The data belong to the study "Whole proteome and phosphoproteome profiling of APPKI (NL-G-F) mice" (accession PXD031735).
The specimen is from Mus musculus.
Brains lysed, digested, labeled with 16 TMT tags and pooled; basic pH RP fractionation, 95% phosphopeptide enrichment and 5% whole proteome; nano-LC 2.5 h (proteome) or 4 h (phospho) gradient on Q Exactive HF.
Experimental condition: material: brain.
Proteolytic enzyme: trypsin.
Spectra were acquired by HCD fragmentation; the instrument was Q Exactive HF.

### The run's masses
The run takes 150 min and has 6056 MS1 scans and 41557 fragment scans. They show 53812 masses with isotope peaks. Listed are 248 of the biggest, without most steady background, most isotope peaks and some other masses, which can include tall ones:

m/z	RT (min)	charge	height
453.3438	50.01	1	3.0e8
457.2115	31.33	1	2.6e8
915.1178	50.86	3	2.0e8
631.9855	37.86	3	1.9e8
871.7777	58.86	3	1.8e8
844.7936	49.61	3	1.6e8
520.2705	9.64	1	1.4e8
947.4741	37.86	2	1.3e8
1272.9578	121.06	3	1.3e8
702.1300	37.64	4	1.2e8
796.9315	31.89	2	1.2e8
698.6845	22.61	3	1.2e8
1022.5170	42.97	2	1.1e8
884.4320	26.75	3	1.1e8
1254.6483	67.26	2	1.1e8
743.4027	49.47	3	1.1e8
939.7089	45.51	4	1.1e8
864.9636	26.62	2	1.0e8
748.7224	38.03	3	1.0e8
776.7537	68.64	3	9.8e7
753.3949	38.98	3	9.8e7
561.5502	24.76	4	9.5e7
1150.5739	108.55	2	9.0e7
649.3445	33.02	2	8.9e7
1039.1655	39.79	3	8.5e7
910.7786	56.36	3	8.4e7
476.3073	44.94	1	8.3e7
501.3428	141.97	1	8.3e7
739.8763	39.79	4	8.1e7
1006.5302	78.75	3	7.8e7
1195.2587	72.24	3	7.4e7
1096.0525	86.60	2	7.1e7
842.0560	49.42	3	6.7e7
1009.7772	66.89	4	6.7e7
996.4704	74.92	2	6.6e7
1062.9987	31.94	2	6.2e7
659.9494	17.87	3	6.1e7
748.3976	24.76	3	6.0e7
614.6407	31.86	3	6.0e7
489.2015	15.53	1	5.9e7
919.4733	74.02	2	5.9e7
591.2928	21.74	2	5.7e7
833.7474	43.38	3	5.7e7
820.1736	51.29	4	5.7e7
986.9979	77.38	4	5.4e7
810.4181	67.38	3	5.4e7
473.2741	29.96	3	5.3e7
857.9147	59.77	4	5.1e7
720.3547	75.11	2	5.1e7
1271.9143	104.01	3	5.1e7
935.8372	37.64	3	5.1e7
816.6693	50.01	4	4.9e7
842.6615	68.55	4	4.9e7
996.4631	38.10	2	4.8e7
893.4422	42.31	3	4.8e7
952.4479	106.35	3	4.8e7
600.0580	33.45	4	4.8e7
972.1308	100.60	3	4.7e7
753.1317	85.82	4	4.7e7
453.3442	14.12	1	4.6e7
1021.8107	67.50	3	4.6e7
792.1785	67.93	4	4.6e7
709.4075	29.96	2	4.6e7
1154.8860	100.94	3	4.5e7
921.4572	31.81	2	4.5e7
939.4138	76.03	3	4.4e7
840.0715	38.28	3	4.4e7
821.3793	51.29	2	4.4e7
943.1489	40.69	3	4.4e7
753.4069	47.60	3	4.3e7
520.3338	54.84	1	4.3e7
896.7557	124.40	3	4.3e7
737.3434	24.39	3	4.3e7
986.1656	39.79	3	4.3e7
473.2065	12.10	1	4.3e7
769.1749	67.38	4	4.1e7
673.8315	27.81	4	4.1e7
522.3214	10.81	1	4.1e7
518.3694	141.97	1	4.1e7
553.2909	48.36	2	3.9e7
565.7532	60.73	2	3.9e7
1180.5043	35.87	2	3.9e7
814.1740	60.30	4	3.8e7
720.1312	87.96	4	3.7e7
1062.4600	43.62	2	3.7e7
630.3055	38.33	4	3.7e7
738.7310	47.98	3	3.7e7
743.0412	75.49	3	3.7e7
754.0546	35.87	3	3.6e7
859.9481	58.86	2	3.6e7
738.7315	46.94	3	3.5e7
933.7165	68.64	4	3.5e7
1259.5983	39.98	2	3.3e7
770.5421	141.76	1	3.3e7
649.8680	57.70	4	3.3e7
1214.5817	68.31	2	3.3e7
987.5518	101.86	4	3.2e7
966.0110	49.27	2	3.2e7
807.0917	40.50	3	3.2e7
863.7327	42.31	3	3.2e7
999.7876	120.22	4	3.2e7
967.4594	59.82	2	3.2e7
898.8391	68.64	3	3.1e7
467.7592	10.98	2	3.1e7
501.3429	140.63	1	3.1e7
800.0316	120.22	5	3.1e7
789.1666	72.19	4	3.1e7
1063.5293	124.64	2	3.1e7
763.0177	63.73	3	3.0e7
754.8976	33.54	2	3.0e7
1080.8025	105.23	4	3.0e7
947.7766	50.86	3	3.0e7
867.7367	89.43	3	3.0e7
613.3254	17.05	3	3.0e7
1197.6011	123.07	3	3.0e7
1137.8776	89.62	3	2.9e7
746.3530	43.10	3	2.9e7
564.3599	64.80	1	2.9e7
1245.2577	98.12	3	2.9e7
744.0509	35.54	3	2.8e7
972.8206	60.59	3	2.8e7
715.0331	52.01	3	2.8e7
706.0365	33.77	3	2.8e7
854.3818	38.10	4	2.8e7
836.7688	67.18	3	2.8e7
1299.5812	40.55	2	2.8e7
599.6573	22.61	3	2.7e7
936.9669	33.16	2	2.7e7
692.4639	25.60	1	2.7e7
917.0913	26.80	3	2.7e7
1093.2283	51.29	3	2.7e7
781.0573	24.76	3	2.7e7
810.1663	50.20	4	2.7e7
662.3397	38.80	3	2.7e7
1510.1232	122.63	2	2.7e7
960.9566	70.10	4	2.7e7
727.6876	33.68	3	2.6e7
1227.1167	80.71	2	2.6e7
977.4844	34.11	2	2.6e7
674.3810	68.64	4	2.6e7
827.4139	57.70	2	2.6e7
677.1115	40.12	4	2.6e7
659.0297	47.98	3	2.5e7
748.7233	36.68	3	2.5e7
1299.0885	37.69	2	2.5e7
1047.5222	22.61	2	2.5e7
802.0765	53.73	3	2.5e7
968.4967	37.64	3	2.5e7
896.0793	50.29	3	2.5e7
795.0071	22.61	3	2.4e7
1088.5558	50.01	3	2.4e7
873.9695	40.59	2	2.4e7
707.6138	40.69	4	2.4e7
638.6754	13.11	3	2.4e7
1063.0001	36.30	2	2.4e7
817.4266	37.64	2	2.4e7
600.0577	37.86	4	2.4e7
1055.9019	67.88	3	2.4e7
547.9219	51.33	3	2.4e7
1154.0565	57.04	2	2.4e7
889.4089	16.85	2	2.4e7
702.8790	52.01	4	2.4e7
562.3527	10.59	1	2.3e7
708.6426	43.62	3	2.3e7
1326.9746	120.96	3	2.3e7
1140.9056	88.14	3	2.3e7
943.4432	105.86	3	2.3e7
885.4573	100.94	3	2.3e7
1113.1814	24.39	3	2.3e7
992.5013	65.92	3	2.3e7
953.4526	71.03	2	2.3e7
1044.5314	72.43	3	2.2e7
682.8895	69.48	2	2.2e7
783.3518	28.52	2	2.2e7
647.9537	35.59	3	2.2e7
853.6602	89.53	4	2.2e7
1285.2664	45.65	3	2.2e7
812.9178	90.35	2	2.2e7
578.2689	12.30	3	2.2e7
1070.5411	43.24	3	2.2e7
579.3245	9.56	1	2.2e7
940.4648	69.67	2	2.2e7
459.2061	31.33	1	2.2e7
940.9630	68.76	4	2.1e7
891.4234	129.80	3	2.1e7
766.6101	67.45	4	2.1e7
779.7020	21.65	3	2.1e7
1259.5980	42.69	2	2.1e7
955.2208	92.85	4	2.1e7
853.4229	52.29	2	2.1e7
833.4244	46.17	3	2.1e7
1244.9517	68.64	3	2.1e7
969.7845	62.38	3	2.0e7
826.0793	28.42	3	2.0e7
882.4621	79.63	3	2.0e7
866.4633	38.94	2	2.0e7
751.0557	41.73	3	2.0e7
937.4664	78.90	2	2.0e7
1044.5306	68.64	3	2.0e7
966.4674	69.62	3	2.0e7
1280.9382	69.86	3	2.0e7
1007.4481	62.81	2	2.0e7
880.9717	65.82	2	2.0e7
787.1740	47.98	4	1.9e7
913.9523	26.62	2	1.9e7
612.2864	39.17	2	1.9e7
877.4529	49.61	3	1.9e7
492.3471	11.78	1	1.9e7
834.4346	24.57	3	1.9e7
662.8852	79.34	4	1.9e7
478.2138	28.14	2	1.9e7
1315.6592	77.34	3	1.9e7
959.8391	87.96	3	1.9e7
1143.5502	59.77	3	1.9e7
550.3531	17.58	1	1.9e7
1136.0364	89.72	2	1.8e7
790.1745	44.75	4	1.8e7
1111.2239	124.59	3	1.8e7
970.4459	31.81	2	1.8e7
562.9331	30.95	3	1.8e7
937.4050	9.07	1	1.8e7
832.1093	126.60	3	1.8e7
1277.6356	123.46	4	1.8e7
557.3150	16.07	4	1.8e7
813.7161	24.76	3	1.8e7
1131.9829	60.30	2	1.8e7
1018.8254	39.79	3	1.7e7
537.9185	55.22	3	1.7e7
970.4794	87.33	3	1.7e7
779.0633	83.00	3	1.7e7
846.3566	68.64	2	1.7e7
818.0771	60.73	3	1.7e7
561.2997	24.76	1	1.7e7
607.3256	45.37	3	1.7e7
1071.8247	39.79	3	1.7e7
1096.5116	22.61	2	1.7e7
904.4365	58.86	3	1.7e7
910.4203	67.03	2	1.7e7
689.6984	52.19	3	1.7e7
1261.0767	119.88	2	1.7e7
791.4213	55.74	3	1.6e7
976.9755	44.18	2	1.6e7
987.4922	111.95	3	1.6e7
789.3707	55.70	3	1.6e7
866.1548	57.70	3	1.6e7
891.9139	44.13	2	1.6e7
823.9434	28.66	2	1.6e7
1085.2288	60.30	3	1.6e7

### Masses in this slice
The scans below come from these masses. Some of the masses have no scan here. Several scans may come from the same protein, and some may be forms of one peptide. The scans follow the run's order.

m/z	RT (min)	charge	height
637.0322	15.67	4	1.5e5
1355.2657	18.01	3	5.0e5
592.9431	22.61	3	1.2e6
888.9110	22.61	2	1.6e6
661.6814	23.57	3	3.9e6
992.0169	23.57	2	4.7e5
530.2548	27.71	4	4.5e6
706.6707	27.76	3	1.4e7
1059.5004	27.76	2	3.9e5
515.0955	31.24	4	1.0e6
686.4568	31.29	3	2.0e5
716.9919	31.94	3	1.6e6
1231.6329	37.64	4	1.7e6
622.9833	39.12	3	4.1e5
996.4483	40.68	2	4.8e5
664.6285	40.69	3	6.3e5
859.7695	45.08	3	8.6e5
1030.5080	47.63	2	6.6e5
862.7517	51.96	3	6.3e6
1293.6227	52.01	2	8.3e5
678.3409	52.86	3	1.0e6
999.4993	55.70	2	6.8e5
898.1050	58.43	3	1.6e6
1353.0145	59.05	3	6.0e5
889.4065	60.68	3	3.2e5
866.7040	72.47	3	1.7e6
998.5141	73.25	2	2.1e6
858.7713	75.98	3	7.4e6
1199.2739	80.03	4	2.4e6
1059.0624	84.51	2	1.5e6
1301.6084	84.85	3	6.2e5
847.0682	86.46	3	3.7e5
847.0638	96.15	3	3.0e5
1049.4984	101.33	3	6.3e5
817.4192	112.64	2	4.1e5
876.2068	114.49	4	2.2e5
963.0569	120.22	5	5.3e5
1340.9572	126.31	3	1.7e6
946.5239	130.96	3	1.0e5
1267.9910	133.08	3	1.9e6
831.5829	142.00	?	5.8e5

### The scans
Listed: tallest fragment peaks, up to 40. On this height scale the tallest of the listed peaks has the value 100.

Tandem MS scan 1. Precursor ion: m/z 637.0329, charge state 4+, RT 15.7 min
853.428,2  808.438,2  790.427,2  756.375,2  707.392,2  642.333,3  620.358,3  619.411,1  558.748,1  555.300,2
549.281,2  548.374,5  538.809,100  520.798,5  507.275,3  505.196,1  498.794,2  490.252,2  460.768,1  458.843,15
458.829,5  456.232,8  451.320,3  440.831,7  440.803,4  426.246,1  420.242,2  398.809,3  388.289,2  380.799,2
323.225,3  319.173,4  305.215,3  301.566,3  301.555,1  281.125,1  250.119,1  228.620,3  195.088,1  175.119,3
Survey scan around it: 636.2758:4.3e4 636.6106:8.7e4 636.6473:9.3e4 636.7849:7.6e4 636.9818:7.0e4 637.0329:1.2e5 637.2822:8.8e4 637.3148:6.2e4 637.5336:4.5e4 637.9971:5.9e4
Candidate peptides:
#1 (+304.21)-DSLSTHTS(+79.97)PSQS(+79.97)PNSVHGSR	0.50
#2 (+304.21)-DSLSTHT(+79.97)SPSQS(+79.97)PNSVHGSR	0.15
#3 (+304.21)-DSLSTHTS(+79.97)PS(+79.97)QSPNSVHGSR	0.10
#4 (+304.21)-DSLSTHT(+79.97)S(+79.97)PSQSPNSVHGSR	0.10
#5 another sequence or form	0.15
The fragments leave the site open.
Source protein: Rabenosyn-5 (Rbsn, Q80Y56)
Marked peaks, taking the likeliest candidate: y4 = 456.232; y3 = 319.173; b3 = 620.358; tag ion = 305.215; y1 = 175.119; y6 = 642.333; y4(2+) = 228.620; b2 = 507.275; b5-H2O = 790.427; y8 = 853.428; b1 = 420.242; b5 = 808.438; y5 = 555.300; b4 = 707.392; y7 = 756.375

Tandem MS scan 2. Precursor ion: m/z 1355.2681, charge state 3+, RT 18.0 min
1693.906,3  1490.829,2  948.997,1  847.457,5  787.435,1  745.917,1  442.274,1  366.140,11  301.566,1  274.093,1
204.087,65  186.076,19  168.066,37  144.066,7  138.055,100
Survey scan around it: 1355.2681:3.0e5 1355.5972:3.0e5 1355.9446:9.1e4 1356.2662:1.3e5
Candidate peptides: no reliable match

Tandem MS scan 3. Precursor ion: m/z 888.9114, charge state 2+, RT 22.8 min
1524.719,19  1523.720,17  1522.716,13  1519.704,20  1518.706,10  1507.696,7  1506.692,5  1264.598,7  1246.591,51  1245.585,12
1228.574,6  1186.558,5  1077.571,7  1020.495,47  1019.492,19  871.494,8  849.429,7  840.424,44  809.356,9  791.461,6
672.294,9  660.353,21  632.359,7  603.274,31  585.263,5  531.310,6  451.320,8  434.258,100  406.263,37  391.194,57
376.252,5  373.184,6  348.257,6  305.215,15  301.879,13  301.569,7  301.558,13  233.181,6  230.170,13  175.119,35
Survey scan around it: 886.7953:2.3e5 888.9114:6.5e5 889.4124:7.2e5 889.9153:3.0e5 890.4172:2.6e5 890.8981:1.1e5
Candidate peptides:
#1 (+304.21)-EPEPLHS(+79.97)PDSER	0.99
Source protein: Ral GTPase-activating protein subunit alpha-1 (Ralgapa1, Q6GYP7)
Marked peaks: b1 = 434.258; y3 = 391.194; a1 = 406.263; y1 = 175.119; y5 = 603.274; b3 = 660.353; y9-H3PO4 = 1019.492; tag ion = 305.215; y11-H3PO4 = 1245.585; y7-H3PO4 = 809.356; a3 = 632.359; b2 = 531.310; y3-H2O = 373.184; y5-H2O = 585.263

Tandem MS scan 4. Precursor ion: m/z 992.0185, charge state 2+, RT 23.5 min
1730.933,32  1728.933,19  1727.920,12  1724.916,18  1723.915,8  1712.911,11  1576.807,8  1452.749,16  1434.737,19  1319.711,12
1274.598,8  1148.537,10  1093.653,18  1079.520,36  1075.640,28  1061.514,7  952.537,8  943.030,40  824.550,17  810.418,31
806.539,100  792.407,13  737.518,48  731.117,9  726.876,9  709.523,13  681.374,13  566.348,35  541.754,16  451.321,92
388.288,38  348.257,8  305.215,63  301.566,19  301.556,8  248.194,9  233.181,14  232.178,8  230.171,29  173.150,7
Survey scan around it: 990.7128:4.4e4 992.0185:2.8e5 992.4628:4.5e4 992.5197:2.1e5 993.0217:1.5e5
Candidate peptides:
#1 (+304.21)-K(+304.21)S(+79.97)PGDEDDK(+304.21)	0.99
Source protein: Hepatoma-derived growth factor-related protein 3 (Hdgfl3, Q9JMG7)
Marked peaks: b2-H3PO4 = 806.539; y1 = 451.321; tag ion = 305.215; b1 = 737.518; precursor-H3PO4(2+) = 943.030; y7 = 1079.520; y2 = 566.348; y4 = 810.418; b5-H3PO4 = 1075.640; b8-H3PO4 = 1434.737; y4-H2O = 792.407; a1 = 709.523; y3 = 681.374; b7-H3PO4 = 1319.711; y8-H3PO4 = 1148.537; y7-H2O = 1061.514

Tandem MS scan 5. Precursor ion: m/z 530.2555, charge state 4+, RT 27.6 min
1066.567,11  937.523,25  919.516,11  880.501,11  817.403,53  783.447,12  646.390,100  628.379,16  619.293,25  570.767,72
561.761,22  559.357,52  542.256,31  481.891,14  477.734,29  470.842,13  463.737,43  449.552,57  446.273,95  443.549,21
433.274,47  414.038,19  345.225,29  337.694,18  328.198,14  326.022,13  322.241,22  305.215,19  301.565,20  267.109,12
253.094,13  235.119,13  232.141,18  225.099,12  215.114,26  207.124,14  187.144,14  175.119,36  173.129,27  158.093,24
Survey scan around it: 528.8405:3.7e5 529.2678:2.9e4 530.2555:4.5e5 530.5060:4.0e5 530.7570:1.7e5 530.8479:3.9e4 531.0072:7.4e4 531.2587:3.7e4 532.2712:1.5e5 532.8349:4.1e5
Candidate peptides:
#1 (+304.21)-QES(+79.97)ADHEGPHSLTLGR	0.99
Source protein: Spectrin beta chain (Sptbn4, Q8VIE5)
Marked peaks: y6 = 646.390; y4 = 446.273; b8-H3PO4(2+) = 570.767; b5-H3PO4 = 817.403; y5 = 559.357; b1 = 433.274; y1 = 175.119; b7-H3PO4(2+) = 542.256; y3 = 345.225; b6-H3PO4(2+) = 477.734; y2-NH3 = 215.114; y9 = 937.523; b9-H3PO4(2+) = 619.293; y1-NH3 = 158.093; tag ion = 305.215; y2 = 232.141; y6-H2O = 628.379; y3-NH3 = 328.198; int PH-CO = 207.124; int DH = 253.094; int PH = 235.119; y7 = 783.447; int HS = 225.099; int HE = 267.109; y8 = 880.501; y10 = 1066.567; y9-H2O = 919.516

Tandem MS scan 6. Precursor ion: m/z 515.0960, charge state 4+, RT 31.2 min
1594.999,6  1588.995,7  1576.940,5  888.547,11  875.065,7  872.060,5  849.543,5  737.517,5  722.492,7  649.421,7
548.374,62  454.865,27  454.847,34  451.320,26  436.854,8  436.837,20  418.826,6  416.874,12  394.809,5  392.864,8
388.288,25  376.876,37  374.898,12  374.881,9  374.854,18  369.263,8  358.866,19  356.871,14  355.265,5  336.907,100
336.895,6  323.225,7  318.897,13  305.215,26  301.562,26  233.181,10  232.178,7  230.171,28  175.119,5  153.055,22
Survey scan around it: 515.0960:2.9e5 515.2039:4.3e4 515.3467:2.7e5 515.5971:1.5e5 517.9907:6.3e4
Candidate peptides:
#1 (+304.21)-K(+304.21)K(+304.21)PAATPK(+304.21)	0.99
Source protein: Histone H1.0 (H1-0, P10922)
Marked peaks: y2 = 548.374; tag ion = 305.215; y1 = 451.320; y6 = 888.547; b1(2+) = 369.263; y3 = 649.421; b1 = 737.517

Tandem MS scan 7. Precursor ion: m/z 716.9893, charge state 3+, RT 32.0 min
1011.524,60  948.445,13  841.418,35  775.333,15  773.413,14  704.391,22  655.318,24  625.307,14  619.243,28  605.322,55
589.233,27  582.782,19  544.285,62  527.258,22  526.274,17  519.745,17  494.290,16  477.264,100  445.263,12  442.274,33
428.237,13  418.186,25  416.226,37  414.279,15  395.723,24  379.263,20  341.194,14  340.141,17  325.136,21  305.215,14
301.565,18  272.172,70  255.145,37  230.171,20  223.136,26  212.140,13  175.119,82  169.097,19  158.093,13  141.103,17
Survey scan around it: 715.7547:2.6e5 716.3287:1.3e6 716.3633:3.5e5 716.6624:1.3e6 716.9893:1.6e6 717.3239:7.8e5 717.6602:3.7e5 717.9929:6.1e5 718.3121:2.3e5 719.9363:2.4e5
Candidate peptides:
#1 (+304.21)-HFGS(+79.97)TESITDEDGGRR as its M+1 isotope	0.20
#2 (+304.21)-HFGST(+79.97)ESITDEDGGRR as its M+1 isotope	0.10
#3 (+304.21)-HFGSTES(+79.97)ITDEDGGRR as its M+1 isotope	0.05
#4 (+304.21)-HFGSTESIT(+79.97)DEDGGRR as its M+1 isotope	0.05
#5 another sequence or form	0.60
The fragments leave the site open.
Source protein: Microtubule-associated serine/threonine-protein kinase 1 (Mast1, Q9R1L5), if the peptide is right
Marked peaks, taking the likeliest candidate: y1 = 175.119; b1 = 442.274; y4(2+) = 223.136; a1 = 414.279; tag ion = 305.215; y1-NH3 = 158.093; y4-NH3 = 428.237; y4 = 445.263

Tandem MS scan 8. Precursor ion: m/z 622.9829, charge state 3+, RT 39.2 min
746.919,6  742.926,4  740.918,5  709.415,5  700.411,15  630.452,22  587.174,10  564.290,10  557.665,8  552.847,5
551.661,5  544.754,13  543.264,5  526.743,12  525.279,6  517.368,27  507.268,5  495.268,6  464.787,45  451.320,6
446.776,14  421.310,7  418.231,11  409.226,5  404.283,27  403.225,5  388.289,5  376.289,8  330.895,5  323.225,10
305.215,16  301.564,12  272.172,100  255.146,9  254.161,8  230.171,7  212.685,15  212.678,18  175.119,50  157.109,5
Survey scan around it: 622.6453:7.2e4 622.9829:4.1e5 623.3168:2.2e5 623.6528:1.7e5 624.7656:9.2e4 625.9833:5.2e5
Candidate peptides:
#1 (+304.21)-VLLHS(+79.97)PGRPSS(+79.97)PR	0.90
#2 (+304.21)-VLLHS(+79.97)PGRPS(+79.97)SPR	0.05
The fragments leave the site open.
Source protein: PDZ and LIM domain protein 2 (Pdlim2, Q8R1G6)
Marked peaks, taking the likeliest candidate: y2 = 272.172; y1 = 175.119; b2 = 517.368; b1 = 404.283; b3 = 630.452; tag ion = 305.215; y8-H3PO4(2+) = 418.231; y2-NH3 = 255.146; y2-H2O = 254.161; a1 = 376.289; int PGRPS = 495.268; y5-H3PO4 = 525.279; y1-H2O = 157.109

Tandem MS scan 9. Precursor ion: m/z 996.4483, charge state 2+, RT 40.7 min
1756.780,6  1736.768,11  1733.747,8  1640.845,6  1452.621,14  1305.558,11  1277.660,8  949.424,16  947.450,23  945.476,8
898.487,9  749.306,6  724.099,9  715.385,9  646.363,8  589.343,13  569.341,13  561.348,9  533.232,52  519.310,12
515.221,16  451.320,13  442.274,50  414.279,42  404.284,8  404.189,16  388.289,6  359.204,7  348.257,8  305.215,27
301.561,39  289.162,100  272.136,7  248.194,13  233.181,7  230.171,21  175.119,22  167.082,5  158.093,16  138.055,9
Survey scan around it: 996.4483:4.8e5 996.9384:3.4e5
Candidate peptides:
#1 (+304.21)-HFGS(+79.97)TESITDEDGGR	0.60
#2 (+304.21)-HFGST(+79.97)ESITDEDGGR	0.30
The fragments leave the site open.
Source protein: Microtubule-associated serine/threonine-protein kinase 1 (Mast1, Q9R1L5)
Marked peaks, taking the likeliest candidate: y3 = 289.162; y5 = 533.232; b1 = 442.274; a1 = 414.279; tag ion = 305.215; precursor-H3PO4(2+) = 947.450; y1 = 175.119; y5-H2O = 515.221; y9 = 949.424; y4 = 404.189; y1-NH3 = 158.093; y14-H3PO4 = 1452.621; b2 = 589.343; y13-H3PO4 = 1305.558; a2 = 561.348; b4-H3PO4 = 715.385; b3 = 646.363; b6-H3PO4 = 945.476; y3-NH3 = 272.136; y7 = 749.306

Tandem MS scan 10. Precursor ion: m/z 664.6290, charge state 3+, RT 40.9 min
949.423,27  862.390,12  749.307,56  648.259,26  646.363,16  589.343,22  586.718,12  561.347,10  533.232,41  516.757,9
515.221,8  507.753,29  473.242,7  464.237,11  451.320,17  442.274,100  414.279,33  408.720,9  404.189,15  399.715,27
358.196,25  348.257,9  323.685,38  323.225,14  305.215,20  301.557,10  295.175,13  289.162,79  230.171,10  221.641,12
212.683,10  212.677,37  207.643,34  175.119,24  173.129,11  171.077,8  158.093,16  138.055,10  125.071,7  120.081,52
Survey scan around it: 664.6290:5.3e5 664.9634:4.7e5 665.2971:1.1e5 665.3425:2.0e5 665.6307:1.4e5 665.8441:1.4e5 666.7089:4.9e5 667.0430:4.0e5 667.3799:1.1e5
Candidate peptides:
#1 (+304.21)-HFGS(+79.97)TESITDEDGGR	0.90
#2 (+304.21)-HFGST(+79.97)ESITDEDGGR	0.05
The fragments leave the site open.
Source protein: Microtubule-associated serine/threonine-protein kinase 1 (Mast1, Q9R1L5)
Marked peaks, taking the likeliest candidate: b1 = 442.274; y3 = 289.162; y7 = 749.307; imm F = 120.081; y5 = 533.232; b3(2+) = 323.685; a1 = 414.279; y9 = 949.423; y6 = 648.259; b4-H3PO4(2+) = 358.196; y1 = 175.119; b2 = 589.343; tag ion = 305.215; y1-NH3 = 158.093; b3 = 646.363; y4 = 404.189; b2(2+) = 295.175; y8 = 862.390; b1(2+) = 221.641; a2 = 561.347; b7-H3PO4(2+) = 516.757; b5-H3PO4(2+) = 408.720; y5-H2O = 515.221; b6-H3PO4(2+) = 473.242

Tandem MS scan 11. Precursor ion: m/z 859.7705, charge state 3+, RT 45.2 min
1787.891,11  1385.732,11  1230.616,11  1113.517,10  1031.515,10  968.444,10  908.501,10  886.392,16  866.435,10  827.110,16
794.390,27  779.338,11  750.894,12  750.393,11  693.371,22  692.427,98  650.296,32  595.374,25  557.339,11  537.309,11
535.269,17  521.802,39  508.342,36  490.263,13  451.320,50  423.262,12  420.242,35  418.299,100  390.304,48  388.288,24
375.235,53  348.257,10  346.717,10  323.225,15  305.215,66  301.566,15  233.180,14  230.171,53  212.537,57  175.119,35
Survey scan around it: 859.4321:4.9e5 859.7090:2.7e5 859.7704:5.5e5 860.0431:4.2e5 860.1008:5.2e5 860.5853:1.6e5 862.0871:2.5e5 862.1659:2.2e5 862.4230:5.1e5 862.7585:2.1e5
Candidate peptides:
#1 (+304.21)-LPSSRQS(+79.97)VEDNASEPSGK(+304.21) as its M+1 isotope	0.90
Source protein: Molybdenum cofactor synthesis 2 (Mocs2, E9PVP5)
Marked peaks: b1 = 418.299; y4 = 692.427; tag ion = 305.215; y1 = 451.320; a1 = 390.304; b7-H3PO4(2+) = 521.802; y2 = 508.342; y3 = 595.374; b10-H3PO4(2+) = 693.371; b11-H3PO4(2+) iso1 = 750.894; b5(2+) = 423.262; b11-H3PO4(2+) = 750.393; b10-H3PO4 = 1385.732; y6 = 908.501; y4(2+) = 346.717

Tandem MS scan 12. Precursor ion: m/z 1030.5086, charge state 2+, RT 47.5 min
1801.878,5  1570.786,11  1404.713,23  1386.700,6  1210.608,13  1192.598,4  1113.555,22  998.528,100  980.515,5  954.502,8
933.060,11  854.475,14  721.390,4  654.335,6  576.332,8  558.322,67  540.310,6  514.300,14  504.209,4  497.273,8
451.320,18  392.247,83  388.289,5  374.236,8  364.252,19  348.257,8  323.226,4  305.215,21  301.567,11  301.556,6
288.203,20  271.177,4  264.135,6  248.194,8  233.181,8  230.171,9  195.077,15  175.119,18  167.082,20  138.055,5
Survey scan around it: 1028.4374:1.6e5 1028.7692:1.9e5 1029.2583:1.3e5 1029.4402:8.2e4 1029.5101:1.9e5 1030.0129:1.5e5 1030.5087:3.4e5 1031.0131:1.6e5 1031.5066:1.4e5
Candidate peptides:
#1 (+304.21)-SPS(+79.97)PPPDGSPAATPEIR	0.99
Source protein: Myc box-dependent-interacting protein 1 (Bin1, O08539)
Marked peaks: y10 = 998.528; b1 = 392.247; b3-H3PO4 = 558.322; y14 = 1404.713; y11 = 1113.555; tag ion = 305.215; y2 = 288.203; a1 = 364.252; y1 = 175.119; y4 = 514.300; y8 = 854.475; y12 = 1210.608; y16-H3PO4 = 1570.786; y4-NH3 = 497.273; y13(2+) = 654.335; y14-H2O = 1386.700; y10-H2O = 980.515; y2-NH3 = 271.177; y12-H2O = 1192.598

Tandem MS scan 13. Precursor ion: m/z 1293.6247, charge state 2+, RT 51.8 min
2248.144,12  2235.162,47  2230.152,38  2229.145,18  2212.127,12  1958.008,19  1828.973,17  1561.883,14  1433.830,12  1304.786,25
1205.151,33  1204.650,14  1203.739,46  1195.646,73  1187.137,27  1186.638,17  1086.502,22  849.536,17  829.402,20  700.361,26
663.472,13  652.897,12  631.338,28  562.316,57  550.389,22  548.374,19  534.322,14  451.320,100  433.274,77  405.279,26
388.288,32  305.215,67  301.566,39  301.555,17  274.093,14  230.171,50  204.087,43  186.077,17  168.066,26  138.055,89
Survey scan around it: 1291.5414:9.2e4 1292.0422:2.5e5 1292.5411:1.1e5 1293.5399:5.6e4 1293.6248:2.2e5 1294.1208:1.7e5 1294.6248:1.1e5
Candidate peptides:
#1 (+304.21)-QES(+79.97)S(+79.97)EQETPTRGELVK(+304.21)	0.99
Source protein: Spectrin beta chain (Sptbn4, Q8VIE5)
Marked peaks: y1 = 451.320; b1 = 433.274; tag ion = 305.215; b2 = 562.316; y8 = 1203.739; b3-H3PO4 = 631.338; a1 = 405.279; y9 = 1304.786; y2 = 550.389; y5 = 849.536; y11 = 1561.883; a2 = 534.322; y3 = 663.472; y10 = 1433.830; y9(2+) = 652.897

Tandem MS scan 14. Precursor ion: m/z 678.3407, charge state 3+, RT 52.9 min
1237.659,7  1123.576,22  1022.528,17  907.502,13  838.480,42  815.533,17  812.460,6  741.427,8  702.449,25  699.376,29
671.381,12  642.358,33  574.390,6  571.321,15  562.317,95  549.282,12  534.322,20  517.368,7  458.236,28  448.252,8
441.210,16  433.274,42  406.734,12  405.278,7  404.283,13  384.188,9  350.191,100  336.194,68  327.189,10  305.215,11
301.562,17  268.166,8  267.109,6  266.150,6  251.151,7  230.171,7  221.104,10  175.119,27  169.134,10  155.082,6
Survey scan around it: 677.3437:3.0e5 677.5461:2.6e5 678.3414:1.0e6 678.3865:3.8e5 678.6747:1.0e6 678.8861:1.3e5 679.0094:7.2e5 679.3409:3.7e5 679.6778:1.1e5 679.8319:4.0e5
Candidate peptides:
#1 (+304.21)-QEHLTDS(+79.97)PVALGPER	0.95
Source protein: DENN domain-containing protein 5B (Dennd5b, A2RSQ0)
Marked peaks: b3(2+) = 350.191; b2 = 562.317; y8 = 838.480; b1 = 433.274; y6 = 642.358; b3 = 699.376; y4 = 458.236; y1 = 175.119; y11-H3PO4 = 1123.576; a2 = 534.322; y10-H3PO4 = 1022.528; y4-NH3 = 441.210; y5 = 571.321; y9-H3PO4 = 907.502; a3 = 671.381; b4(2+) = 406.734; b7-H3PO4(2+) = 549.282; tag ion = 305.215; y3-NH3 = 384.188; y7 = 741.427; int PVA = 268.166; b5-H2O(2+) = 448.252; int HL = 251.151; a1 = 405.278; int EH = 267.109; int GP = 155.082; b4 = 812.460

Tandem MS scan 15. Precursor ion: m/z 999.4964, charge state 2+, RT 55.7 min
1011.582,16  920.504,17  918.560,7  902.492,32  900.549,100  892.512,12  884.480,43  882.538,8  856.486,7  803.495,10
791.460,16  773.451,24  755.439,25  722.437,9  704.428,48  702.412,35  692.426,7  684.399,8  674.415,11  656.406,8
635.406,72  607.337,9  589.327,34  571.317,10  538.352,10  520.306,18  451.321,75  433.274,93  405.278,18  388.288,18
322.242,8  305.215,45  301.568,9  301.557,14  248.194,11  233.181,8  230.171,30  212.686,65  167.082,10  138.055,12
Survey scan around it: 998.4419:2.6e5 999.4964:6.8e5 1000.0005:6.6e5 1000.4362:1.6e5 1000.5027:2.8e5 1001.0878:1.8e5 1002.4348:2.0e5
Candidate peptides:
#1 (+304.21)-QSS(+79.97)LAEPVS(+79.97)PSK(+304.21)	0.98
Source protein: A-kinase anchor protein 10, mitochondrial (Akap10, O88845)
Marked peaks: y6-H3PO4 = 900.549; b1 = 433.274; y1 = 451.321; y3 = 635.406; y4-H3PO4 = 704.428; tag ion = 305.215; b4-H3PO4 = 702.412; b3-H3PO4 = 589.327; b6-H3PO4 = 902.492; b5-H3PO4 = 773.451; a1 = 405.278; b2 = 520.306; y2 = 538.352; y5-H3PO4 = 803.495

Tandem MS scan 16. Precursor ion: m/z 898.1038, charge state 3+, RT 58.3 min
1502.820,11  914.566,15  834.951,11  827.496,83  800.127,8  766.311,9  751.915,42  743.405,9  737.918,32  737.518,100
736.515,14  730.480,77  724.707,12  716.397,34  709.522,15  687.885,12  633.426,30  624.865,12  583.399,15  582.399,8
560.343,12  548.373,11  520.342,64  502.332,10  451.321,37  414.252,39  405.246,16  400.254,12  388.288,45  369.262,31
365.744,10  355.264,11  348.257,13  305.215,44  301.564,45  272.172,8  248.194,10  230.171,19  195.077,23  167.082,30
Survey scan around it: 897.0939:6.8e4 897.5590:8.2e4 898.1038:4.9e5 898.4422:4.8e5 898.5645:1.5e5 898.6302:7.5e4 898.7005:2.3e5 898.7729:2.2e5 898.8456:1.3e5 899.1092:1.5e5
Candidate peptides:
#1 (+304.21)-K(+304.21)PGNNEGS(+79.97)GAPS(+79.97)PLS(+79.97)K(+304.21)	0.98
Source protein: Clathrin coat assembly protein AP180 (Snap91, Q61548)
Marked peaks: b1 = 737.518; y4-H3PO4 = 730.480; y2-H3PO4 = 520.342; tag ion = 305.215; b10-H3PO4(2+) = 751.915; y1 = 451.321; b9-H3PO4(2+) = 716.397; b1(2+) = 369.262; y3-H3PO4 = 633.426; a1 = 709.522; b6(2+) = 624.865; b8-H3PO4(2+) = 687.885; b5(2+) = 560.343; b10-H3PO4 = 1502.820; y4-H3PO4(2+) = 365.744

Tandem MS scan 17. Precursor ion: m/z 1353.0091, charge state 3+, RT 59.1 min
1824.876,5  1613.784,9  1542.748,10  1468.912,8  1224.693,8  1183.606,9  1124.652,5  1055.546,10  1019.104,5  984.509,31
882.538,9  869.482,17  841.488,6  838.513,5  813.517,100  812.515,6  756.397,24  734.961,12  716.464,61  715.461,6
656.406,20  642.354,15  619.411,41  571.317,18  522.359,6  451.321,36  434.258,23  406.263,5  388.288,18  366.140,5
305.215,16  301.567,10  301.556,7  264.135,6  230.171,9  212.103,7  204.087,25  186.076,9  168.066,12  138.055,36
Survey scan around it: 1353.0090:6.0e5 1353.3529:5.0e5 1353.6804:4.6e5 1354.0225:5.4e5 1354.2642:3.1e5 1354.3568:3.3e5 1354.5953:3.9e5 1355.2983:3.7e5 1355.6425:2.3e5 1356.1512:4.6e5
Candidate peptides:
#1 (+304.21)-EHANIDAQSGSQAPNPSTTIS(+79.97)PGK(+304.21)S(+79.97)PPPAK(+304.21)	0.65
#2 (+304.21)-EHANIDAQSGSQAPNPS(+79.97)TTISPGK(+304.21)S(+79.97)PPPAK(+304.21)	0.10
#3 (+304.21)-EHANIDAQSGSQAPNPSTT(+79.97)ISPGK(+304.21)S(+79.97)PPPAK(+304.21)	0.05
#4 (+304.21)-EHANIDAQSGSQAPNPST(+79.97)TISPGK(+304.21)S(+79.97)PPPAK(+304.21)	0.05
The fragments leave the site open.
Source protein: NAD-dependent protein deacetylase sirtuin-2 (Sirt2, Q8VDQ8)
Marked peaks, taking the likeliest candidate: y5 = 813.517; y4 = 716.464; y3 = 619.411; y1 = 451.321; b6 = 984.509; b4 = 756.397; b1 = 434.258; b2 = 571.317; b5 = 869.482; tag ion = 305.215; b3 = 642.354; y9-H3PO4(2+) = 734.961; b7 = 1055.546; b12 = 1542.748; b13 = 1613.784; b8 = 1183.606; y6-H3PO4 = 882.538; y9-H3PO4 = 1468.912; int PN = 212.103; a5 = 841.488; y2 = 522.359; a1 = 406.263; b15 = 1824.876

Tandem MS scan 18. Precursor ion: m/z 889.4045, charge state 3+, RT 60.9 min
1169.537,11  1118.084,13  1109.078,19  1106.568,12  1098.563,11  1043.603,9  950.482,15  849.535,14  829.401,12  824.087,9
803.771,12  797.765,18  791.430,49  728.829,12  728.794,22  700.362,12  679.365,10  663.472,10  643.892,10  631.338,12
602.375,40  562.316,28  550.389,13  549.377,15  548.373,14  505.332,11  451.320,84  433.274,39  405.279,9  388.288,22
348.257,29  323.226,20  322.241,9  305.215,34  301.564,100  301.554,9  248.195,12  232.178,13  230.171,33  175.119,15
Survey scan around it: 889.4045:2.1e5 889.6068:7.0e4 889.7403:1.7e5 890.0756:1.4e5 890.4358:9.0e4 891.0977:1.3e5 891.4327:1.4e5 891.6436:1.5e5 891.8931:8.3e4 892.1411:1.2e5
Relative to scan 13, this peptide measures about 79.96 Da heavier. The peaks in common include that scan's b1, b2, y1, y2, y3 and y5.
Candidate peptides:
#1 (+304.21)-QES(+79.97)S(+79.97)EQET(+79.97)PTRGELVK(+304.21)	0.95
Source protein: Spectrin beta chain (Sptbn4, Q8VIE5)
Marked peaks: y1 = 451.320; y8(2+) = 602.375; b1 = 433.274; tag ion = 305.215; b2 = 562.316; y5 = 849.535; y2 = 550.389; b3-H3PO4 = 631.338; y9-H3PO4(2+) = 643.892; y3 = 663.472; a1 = 405.279

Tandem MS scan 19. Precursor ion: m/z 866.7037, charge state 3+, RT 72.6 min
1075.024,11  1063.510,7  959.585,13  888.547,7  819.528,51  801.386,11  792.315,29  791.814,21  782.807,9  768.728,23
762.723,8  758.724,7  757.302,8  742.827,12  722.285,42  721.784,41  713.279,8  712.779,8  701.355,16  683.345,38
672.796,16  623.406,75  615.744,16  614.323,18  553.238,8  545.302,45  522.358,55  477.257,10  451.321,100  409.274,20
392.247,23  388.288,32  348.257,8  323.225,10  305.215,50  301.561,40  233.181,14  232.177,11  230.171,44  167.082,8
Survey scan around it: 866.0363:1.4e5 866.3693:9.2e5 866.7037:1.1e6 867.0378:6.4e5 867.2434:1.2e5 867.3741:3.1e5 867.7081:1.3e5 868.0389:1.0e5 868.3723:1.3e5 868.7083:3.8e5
Candidate peptides: no reliable match

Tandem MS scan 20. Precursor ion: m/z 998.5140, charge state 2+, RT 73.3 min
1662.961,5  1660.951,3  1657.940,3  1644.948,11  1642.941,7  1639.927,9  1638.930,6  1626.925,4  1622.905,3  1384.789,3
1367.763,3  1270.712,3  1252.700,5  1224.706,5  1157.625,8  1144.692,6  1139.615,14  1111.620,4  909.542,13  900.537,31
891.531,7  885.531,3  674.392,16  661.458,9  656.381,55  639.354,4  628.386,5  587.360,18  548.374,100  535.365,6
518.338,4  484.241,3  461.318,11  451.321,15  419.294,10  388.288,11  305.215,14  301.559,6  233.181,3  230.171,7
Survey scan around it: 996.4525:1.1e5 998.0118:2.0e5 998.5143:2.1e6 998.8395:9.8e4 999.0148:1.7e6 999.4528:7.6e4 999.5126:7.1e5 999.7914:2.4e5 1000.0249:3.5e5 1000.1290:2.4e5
Candidate peptides:
#1 (+304.21)-RGS(+79.97)S(+79.97)PGSLEIPK(+304.21)	0.50
#2 (+304.21)-RGSS(+79.97)PGS(+79.97)LEIPK(+304.21)	0.30
#3 (+304.21)-RGS(+79.97)SPGS(+79.97)LEIPK(+304.21)	0.20
The fragments leave the site open.
Source protein: Ral GTPase-activating protein subunit alpha-1 (Ralgapa1, Q6GYP7)
Marked peaks, taking the likeliest candidate: y2 = 548.374; b3-H3PO4 = 587.360; y1 = 451.321; tag ion = 305.215; b1 = 461.318; y3 = 661.458; y8 = 1144.692; b2 = 518.338; int PGSLE = 484.241

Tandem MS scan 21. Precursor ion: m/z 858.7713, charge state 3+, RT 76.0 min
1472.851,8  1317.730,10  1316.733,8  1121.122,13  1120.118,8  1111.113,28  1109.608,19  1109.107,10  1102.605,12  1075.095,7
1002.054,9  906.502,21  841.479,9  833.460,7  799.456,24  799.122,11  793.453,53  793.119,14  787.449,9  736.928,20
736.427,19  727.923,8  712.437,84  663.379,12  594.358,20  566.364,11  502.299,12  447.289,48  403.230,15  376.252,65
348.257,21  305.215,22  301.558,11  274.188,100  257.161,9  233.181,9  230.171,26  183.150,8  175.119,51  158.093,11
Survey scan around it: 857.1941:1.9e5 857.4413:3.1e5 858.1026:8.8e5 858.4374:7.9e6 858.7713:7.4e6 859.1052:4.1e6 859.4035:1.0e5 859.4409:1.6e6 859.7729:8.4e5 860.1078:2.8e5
Candidate peptides: unassigned

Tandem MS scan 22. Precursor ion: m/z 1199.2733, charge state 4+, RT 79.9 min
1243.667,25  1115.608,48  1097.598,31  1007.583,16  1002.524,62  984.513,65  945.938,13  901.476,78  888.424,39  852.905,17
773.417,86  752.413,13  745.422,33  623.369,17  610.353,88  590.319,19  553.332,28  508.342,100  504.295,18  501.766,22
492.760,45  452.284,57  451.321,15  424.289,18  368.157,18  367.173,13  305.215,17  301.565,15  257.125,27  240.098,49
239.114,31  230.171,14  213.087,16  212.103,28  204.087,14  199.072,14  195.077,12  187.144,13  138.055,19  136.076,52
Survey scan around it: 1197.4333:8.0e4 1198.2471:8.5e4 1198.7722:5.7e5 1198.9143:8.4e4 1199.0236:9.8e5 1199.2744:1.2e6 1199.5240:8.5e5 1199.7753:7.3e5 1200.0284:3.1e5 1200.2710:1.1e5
Candidate peptides: no confident match

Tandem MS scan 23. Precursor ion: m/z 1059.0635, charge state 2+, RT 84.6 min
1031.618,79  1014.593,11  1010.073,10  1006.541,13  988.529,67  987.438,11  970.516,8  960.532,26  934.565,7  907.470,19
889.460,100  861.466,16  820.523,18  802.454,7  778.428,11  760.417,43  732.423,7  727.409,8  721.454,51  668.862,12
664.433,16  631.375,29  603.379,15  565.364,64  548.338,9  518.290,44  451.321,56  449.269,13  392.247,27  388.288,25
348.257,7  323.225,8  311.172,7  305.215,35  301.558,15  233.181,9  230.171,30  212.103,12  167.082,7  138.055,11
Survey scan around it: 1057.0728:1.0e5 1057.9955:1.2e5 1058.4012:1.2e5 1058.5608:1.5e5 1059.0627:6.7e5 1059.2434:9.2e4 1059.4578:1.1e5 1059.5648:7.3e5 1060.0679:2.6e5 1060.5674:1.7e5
Candidate peptides:
#1 (+304.21)-SGS(+79.97)LEEVPNVGVNK(+304.21)	0.99
Source protein: Biliverdin reductase A (Blvra, Q9CY64)
Marked peaks: b6-H3PO4 = 889.460; y7 = 1031.618; b7-H3PO4 = 988.529; y2 = 565.364; y1 = 451.321; y4 = 721.454; b3-H3PO4 = 518.290; b5-H3PO4 = 760.417; tag ion = 305.215; b4-H3PO4 = 631.375; b1 = 392.247; y5 = 820.523; y3 = 664.433; b2 = 449.269; int PN = 212.103; b6 = 987.438; y7-NH3 = 1014.593; precursor-H3PO4(2+) = 1010.073; y2-NH3 = 548.338; int VPN = 311.172; y6 = 934.565

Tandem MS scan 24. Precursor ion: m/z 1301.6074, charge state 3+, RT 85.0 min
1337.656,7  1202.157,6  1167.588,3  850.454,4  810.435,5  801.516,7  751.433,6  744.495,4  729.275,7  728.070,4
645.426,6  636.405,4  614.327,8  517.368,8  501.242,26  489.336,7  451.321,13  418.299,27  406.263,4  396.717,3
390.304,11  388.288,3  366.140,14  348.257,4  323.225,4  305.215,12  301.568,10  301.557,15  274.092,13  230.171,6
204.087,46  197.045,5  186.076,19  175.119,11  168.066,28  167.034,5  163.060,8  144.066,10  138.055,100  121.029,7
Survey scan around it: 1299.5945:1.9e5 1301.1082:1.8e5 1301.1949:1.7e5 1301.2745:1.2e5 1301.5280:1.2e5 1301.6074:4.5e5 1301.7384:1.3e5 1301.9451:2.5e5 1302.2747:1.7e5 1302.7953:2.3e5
Candidate peptides: unassigned

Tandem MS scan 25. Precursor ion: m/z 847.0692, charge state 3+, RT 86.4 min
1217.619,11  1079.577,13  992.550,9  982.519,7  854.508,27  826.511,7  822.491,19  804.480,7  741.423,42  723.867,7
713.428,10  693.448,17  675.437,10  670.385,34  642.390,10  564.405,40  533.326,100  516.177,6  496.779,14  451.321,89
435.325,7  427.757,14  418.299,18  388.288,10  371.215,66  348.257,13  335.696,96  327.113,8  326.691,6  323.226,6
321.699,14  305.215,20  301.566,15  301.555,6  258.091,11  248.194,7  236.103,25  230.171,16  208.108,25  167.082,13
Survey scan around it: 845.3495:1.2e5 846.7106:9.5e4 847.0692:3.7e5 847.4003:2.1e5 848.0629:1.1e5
Candidate peptides:
#1 [+304.2071]-LDHALSS[+79.9663]PSS[+79.9663]PC[+58.0055]EEIK[+304.2071]	0.40
#2 [+304.2071]-LDHALSS[+79.9663]PS[+79.9663]SPC[+58.0055]EEIK[+304.2071]	0.15
#3 [+304.2071]-LDHALS[+79.9663]S[+79.9663]PSSPC[+58.0055]EEIK[+304.2071]	0.10
#4 [+304.2071]-LDHALS[+79.9663]SPSS[+79.9663]PC[+58.0055]EEIK[+304.2071]	0.10
#5 another sequence or form	0.25
The fragments leave the site open.
Source protein: Phytanoyl-CoA hydroxylase-interacting protein-like (Phyhipl, Q8BGT8), if the peptide is right
Marked peaks, taking the likeliest candidate: b2 = 533.326; b3(2+) = 335.696; y1 = 451.321; b4(2+) = 371.215; b4 = 741.423; y2 = 564.405; b3 = 670.385; b5 = 854.508; tag ion = 305.215; y4 = 822.491; b1 = 418.299; y3 = 693.448; b5(2+) = 427.757; a4 = 713.428; y3-H2O = 675.437; a3 = 642.390; y4-H2O = 804.480; a5 = 826.511; b3-H2O(2+) = 326.691

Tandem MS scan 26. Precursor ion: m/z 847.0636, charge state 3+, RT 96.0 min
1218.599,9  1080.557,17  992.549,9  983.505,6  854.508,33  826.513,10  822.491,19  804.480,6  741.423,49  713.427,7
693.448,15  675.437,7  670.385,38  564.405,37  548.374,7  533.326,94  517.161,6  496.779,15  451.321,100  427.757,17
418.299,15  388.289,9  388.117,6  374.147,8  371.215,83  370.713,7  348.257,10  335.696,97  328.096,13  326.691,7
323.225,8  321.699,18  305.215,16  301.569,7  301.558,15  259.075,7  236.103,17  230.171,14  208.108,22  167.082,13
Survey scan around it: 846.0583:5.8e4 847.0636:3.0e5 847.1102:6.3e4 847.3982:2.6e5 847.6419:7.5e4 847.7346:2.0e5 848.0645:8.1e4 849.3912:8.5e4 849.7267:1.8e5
Candidate peptides:
#1 [+304.2071]-LDHALSS[+79.9663]PSS[+79.9663]PC[+58.0055]EEIK[+304.2071]	0.45
#2 [+304.2071]-LDHALSS[+79.9663]PS[+79.9663]SPC[+58.0055]EEIK[+304.2071]	0.10
#3 [+304.2071]-LDHALS[+79.9663]S[+79.9663]PSSPC[+58.0055]EEIK[+304.2071]	0.10
#4 [+304.2071]-LDHALS[+79.9663]SPSS[+79.9663]PC[+58.0055]EEIK[+304.2071]	0.10
#5 another sequence or form	0.25
The fragments leave the site open.
Source protein: Phytanoyl-CoA hydroxylase-interacting protein-like (Phyhipl, Q8BGT8), if the peptide is right
Marked peaks, taking the likeliest candidate: y1 = 451.321; b3(2+) = 335.696; b2 = 533.326; b4(2+) = 371.215; b4 = 741.423; b3 = 670.385; y2 = 564.405; b5 = 854.508; y4 = 822.491; b5(2+) = 427.757; y6 = 1080.557; tag ion = 305.215; b1 = 418.299; y3 = 693.448; a5 = 826.513; int PC[+58.0055] = 259.075; b3-H2O(2+) = 326.691; a4 = 713.427; y3-H2O = 675.437; int PC[+58.0055]EE = 517.161; int PC[+58.0055]E = 388.117; y5 = 983.505; y4-H2O = 804.480

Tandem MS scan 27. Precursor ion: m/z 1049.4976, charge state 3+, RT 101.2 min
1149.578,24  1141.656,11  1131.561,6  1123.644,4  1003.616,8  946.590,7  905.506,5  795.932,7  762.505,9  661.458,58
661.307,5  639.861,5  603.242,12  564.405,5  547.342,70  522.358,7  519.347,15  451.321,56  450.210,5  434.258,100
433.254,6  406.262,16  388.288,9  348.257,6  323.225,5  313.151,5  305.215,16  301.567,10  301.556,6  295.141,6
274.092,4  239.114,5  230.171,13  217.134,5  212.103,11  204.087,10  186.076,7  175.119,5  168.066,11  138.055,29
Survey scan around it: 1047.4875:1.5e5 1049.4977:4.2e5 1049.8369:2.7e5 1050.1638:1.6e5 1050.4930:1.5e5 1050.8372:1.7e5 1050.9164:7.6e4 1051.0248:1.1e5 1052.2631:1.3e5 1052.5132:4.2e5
Candidate peptides:
#1 (+304.21)-EIPFNEDPNPNTHS(+79.97)S(+79.97)GPSTPLK(+304.21)	0.35
#2 (+304.21)-EIPFNEDPNPNT(+79.97)HS(+79.97)SGPSTPLK(+304.21)	0.30
#3 (+304.21)-EIPFNEDPNPNT(+79.97)HSS(+79.97)GPSTPLK(+304.21)	0.25
The fragments leave the site open.
Source protein: C2 domain-containing protein 5 (C2cd5, Q7TPS5)
Marked peaks, taking the likeliest candidate: b1 = 434.258; b2 = 547.342; y3 = 661.458; y1 = 451.321; b7 = 1149.578; tag ion = 305.215; a1 = 406.262; a2 = 519.347; int PFNED = 603.242; int PN = 212.103; y4 = 762.505; y7 = 1003.616; y6 = 946.590; int PNT-H2O = 295.141; b7-H2O = 1131.561; y2 = 564.405; b5 = 905.506; int PNT = 313.151; int PNTH = 450.210; int TH = 239.114; int PNPNTH = 661.307

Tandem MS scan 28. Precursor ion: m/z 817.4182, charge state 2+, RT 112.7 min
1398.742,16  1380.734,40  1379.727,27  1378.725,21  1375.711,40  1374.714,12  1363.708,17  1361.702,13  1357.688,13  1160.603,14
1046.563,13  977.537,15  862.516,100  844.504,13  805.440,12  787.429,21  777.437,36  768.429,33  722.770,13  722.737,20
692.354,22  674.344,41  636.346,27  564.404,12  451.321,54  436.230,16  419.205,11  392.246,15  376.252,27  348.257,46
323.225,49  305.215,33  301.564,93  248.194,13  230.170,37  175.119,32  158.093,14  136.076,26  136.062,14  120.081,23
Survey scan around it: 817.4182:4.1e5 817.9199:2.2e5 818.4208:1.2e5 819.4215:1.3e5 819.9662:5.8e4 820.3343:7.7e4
Candidate peptides:
#1 (+304.21)-ANS(+79.97)DIISLNFR	0.98
Source protein: Protein FAM110B (Fam110b, Q8C739)
Marked peaks: y7 = 862.516; a1 = 348.257; b4-H3PO4 = 674.344; precursor-H3PO4(2+) = 768.429; tag ion = 305.215; y1 = 175.119; y5 = 636.346; b1 = 376.252; imm F = 120.081; b5-H3PO4 = 787.429; y3 = 436.230; y8 = 977.537; y10-H3PO4 = 1160.603; y1-NH3 = 158.093; y7-H2O = 844.504; y9-H3PO4 = 1046.563; y3-NH3 = 419.205

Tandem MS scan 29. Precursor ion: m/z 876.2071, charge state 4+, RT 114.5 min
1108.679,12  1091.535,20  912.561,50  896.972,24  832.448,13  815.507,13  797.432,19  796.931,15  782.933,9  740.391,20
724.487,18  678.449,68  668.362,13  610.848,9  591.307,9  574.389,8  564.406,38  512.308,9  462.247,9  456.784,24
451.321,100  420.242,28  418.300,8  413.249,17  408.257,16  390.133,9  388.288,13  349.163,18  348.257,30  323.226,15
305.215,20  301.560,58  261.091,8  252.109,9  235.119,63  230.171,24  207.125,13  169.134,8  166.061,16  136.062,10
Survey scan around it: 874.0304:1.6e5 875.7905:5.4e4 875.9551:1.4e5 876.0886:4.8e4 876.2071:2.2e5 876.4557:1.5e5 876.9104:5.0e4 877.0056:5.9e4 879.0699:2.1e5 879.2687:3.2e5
Candidate peptides:
#1 (+304.21)-DGNK(+304.21)S(+79.97)QDSGIAEMEELPVPHNIK(+304.21) as its M+1 isotope	0.98
Source protein: Phytanoyl-CoA hydroxylase-interacting protein-like (Phyhipl, Q8BGT8)
Marked peaks: y1 = 451.321; y3 = 678.449; int PH = 235.119; y5 = 912.561; y2 = 564.406; b1 = 420.242; y5(2+) = 456.784; b12-H3PO4(2+) = 896.972; b15-H3PO4(2+) = 1091.535; b9-H3PO4(2+) = 740.391; tag ion = 305.215; y11-NH3(2+) = 797.432; int PHN = 349.163; y4(2+) = 408.257; b10-H3PO4(2+) = 796.931; b7-H3PO4(2+) = 668.362; b11-H3PO4(2+) = 832.448; int PH-CO = 207.125; y4 = 815.507; y7 = 1108.679; int EME = 390.133; b4(2+) = 512.308; b6-H3PO4(2+) = 610.848; int PHNI = 462.247; b3 = 591.307; int HN = 252.109; int EM = 261.091

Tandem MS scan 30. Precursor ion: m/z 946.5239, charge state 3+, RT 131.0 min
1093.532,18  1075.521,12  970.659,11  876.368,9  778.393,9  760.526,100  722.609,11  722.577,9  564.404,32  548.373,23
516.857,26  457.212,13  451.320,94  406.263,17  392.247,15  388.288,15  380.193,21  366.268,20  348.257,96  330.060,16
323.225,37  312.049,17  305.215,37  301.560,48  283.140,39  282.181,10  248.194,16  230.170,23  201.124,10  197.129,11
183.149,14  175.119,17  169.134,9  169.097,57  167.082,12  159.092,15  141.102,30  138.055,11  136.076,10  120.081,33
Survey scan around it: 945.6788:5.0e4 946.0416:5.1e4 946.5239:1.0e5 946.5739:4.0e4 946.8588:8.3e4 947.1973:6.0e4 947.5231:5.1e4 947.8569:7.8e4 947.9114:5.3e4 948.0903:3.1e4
Candidate peptides:
#1 (+304.21)-TSS(+79.97)TDLSDIPALPANPIPVIK(+304.21)	0.35
#2 (+304.21)-TS(+79.97)STDLSDIPALPANPIPVIK(+304.21)	0.30
#3 (+304.21)-TSST(+79.97)DLSDIPALPANPIPVIK(+304.21)	0.20
The fragments leave the site open.
Source protein: Poly(A) polymerase alpha (Papola, Q61183)
Marked peaks, taking the likeliest candidate: y4 = 760.526; y1 = 451.320; int PAN = 283.140; tag ion = 305.215; y2 = 564.404; int PANP = 380.193; b8-H3PO4 = 1093.532; b1 = 406.263; y6 = 970.659; int IPA = 282.181; b5 = 876.368; b5-H3PO4 = 778.393

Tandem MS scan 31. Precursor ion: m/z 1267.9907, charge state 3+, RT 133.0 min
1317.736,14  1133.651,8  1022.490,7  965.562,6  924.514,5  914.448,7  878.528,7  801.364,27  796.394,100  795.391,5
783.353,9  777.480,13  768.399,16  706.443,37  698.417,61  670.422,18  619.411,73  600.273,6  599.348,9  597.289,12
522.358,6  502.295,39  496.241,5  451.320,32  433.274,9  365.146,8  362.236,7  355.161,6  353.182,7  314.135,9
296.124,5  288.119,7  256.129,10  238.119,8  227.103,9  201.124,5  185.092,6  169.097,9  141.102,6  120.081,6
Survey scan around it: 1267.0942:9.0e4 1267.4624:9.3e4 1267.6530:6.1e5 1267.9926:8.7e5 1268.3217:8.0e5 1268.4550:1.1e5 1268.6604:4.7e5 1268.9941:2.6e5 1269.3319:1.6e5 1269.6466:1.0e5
Candidate peptides:
#1 (+304.21)-GAS(+79.97)PVPESSLTADLLSVDAFAAPSPASTASPAK(+304.21) as its M+1 isotope	0.90
Source protein: Clathrin coat assembly protein AP180 (Snap91, Q61548)
Marked peaks: b5 = 796.394; y3 = 619.411; b5-H3PO4 = 698.417; b3-H3PO4 = 502.295; y4 = 706.443; y1 = 451.320; a5 = 768.399; y11 = 1317.736; y5 = 777.480; int PVPESS = 597.289; int APS = 256.129; int PE = 227.103; b4-H3PO4 = 599.348; int PES = 314.135; b2 = 433.274; int AP = 169.097; y9 = 1133.651; int APS-H2O = 238.119; int APSP = 353.182; b1 = 362.236; y6 = 878.528; b7 = 1022.490; int TAD = 288.119; y2 = 522.358; int PS = 185.092; b3 = 600.273; int AP-CO = 141.102; imm F = 120.081; y7 = 965.562; int PES-H2O = 296.124; b7-H3PO4 = 924.514; int SL = 201.124

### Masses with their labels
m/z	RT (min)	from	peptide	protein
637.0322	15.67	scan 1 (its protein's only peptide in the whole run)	(+304.21)-DSLSTHTS(+79.97)PSQS(+79.97)PNSVHGSR (site uncertain)	Rbsn (rests on one peptide)
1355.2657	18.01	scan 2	unassigned	-
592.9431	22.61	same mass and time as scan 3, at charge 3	(+304.21)-EPEPLHS(+79.97)PDSER	Ralgapa1
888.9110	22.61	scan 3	(+304.21)-EPEPLHS(+79.97)PDSER	Ralgapa1
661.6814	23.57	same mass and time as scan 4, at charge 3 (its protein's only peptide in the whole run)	(+304.21)-K(+304.21)S(+79.97)PGDEDDK(+304.21)	Hdgfl3 (rests on one peptide)
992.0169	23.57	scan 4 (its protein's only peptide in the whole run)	(+304.21)-K(+304.21)S(+79.97)PGDEDDK(+304.21)	Hdgfl3 (rests on one peptide)
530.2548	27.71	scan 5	(+304.21)-QES(+79.97)ADHEGPHSLTLGR	Sptbn4
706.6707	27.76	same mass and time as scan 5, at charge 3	(+304.21)-QES(+79.97)ADHEGPHSLTLGR	Sptbn4
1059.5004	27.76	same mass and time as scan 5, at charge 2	(+304.21)-QES(+79.97)ADHEGPHSLTLGR	Sptbn4
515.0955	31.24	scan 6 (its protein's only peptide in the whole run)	(+304.21)-K(+304.21)K(+304.21)PAATPK(+304.21)	H1-0 (rests on one peptide)
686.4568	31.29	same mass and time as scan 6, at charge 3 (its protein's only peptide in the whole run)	(+304.21)-K(+304.21)K(+304.21)PAATPK(+304.21)	H1-0 (rests on one peptide)
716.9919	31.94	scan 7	(+304.21)-HFGS(+79.97)TESITDEDGGRR as its M+1 isotope (only a guess)	Mast1, if the peptide is right
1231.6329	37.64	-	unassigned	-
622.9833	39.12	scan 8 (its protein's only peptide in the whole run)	(+304.21)-VLLHS(+79.97)PGRPSS(+79.97)PR (site uncertain)	Pdlim2 (rests on one peptide)
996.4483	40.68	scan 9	(+304.21)-HFGS(+79.97)TESITDEDGGR (site uncertain)	Mast1
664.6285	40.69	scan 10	(+304.21)-HFGS(+79.97)TESITDEDGGR (site uncertain)	Mast1
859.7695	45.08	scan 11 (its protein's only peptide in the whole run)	(+304.21)-LPSSRQS(+79.97)VEDNASEPSGK(+304.21) as its M+1 isotope	Mocs2 (rests on one peptide)
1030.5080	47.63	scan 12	(+304.21)-SPS(+79.97)PPPDGSPAATPEIR	Bin1
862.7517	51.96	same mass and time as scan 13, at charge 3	(+304.21)-QES(+79.97)S(+79.97)EQETPTRGELVK(+304.21)	Sptbn4
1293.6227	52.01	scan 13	(+304.21)-QES(+79.97)S(+79.97)EQETPTRGELVK(+304.21)	Sptbn4
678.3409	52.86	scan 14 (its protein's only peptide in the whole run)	(+304.21)-QEHLTDS(+79.97)PVALGPER	Dennd5b (rests on one peptide)
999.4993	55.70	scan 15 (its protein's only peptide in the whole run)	(+304.21)-QSS(+79.97)LAEPVS(+79.97)PSK(+304.21)	Akap10 (rests on one peptide)
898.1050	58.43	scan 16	(+304.21)-K(+304.21)PGNNEGS(+79.97)GAPS(+79.97)PLS(+79.97)K(+304.21)	Snap91
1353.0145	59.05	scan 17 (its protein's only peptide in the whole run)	(+304.21)-EHANIDAQSGSQAPNPSTTIS(+79.97)PGK(+304.21)S(+79.97)PPPAK(+304.21) (site uncertain)	Sirt2 (rests on one peptide)
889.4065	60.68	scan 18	(+304.21)-QES(+79.97)S(+79.97)EQET(+79.97)PTRGELVK(+304.21)	Sptbn4
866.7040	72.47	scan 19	unassigned	-
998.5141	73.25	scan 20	(+304.21)-RGS(+79.97)S(+79.97)PGSLEIPK(+304.21) (site uncertain)	Ralgapa1
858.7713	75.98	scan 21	unassigned	-
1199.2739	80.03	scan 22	unassigned	-
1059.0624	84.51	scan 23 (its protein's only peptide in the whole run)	(+304.21)-SGS(+79.97)LEEVPNVGVNK(+304.21)	Blvra (rests on one peptide)
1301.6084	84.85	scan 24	unassigned	-
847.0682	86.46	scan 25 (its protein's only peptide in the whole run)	[+304.2071]-LDHALSS[+79.9663]PSS[+79.9663]PC[+58.0055]EEIK[+304.2071] (only a guess)	Phyhipl, if the peptide is right (rests on one peptide)
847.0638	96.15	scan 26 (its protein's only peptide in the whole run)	[+304.2071]-LDHALSS[+79.9663]PSS[+79.9663]PC[+58.0055]EEIK[+304.2071] (only a guess)	Phyhipl, if the peptide is right (rests on one peptide)
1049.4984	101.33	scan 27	(+304.21)-EIPFNEDPNPNTHS(+79.97)S(+79.97)GPSTPLK(+304.21) (site uncertain)	C2cd5
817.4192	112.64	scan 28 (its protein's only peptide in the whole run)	(+304.21)-ANS(+79.97)DIISLNFR	Fam110b (rests on one peptide)
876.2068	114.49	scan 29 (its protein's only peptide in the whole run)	(+304.21)-DGNK(+304.21)S(+79.97)QDSGIAEMEELPVPHNIK(+304.21) as its M+1 isotope	Phyhipl (rests on one peptide)
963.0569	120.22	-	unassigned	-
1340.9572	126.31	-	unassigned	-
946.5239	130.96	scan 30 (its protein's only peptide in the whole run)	(+304.21)-TSS(+79.97)TDLSDIPALPANPIPVIK(+304.21) (site uncertain)	Papola (rests on one peptide)
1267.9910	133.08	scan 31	(+304.21)-GAS(+79.97)PVPESSLTADLLSVDAFAAPSPASTASPAK(+304.21) as its M+1 isotope	Snap91
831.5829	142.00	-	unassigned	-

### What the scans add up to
- Scans 3 and 20: 2 peptides of Ral GTPase-activating protein subunit alpha-1 (Ralgapa1, Q6GYP7). These scans cover residues 857-868 and 1471-1482 of its 2035 residues.
- Scans 5, 13 and 18: 2 peptides of Spectrin beta chain (Sptbn4, Q8VIE5). These scans cover residues 2266-2281 and 2299-2314 of its 2561 residues.
- Scans 16 and 31: 2 peptides of Clathrin coat assembly protein AP180 (Snap91, Q61548). These scans cover residues 289-304 and 598-630 of its 901 residues.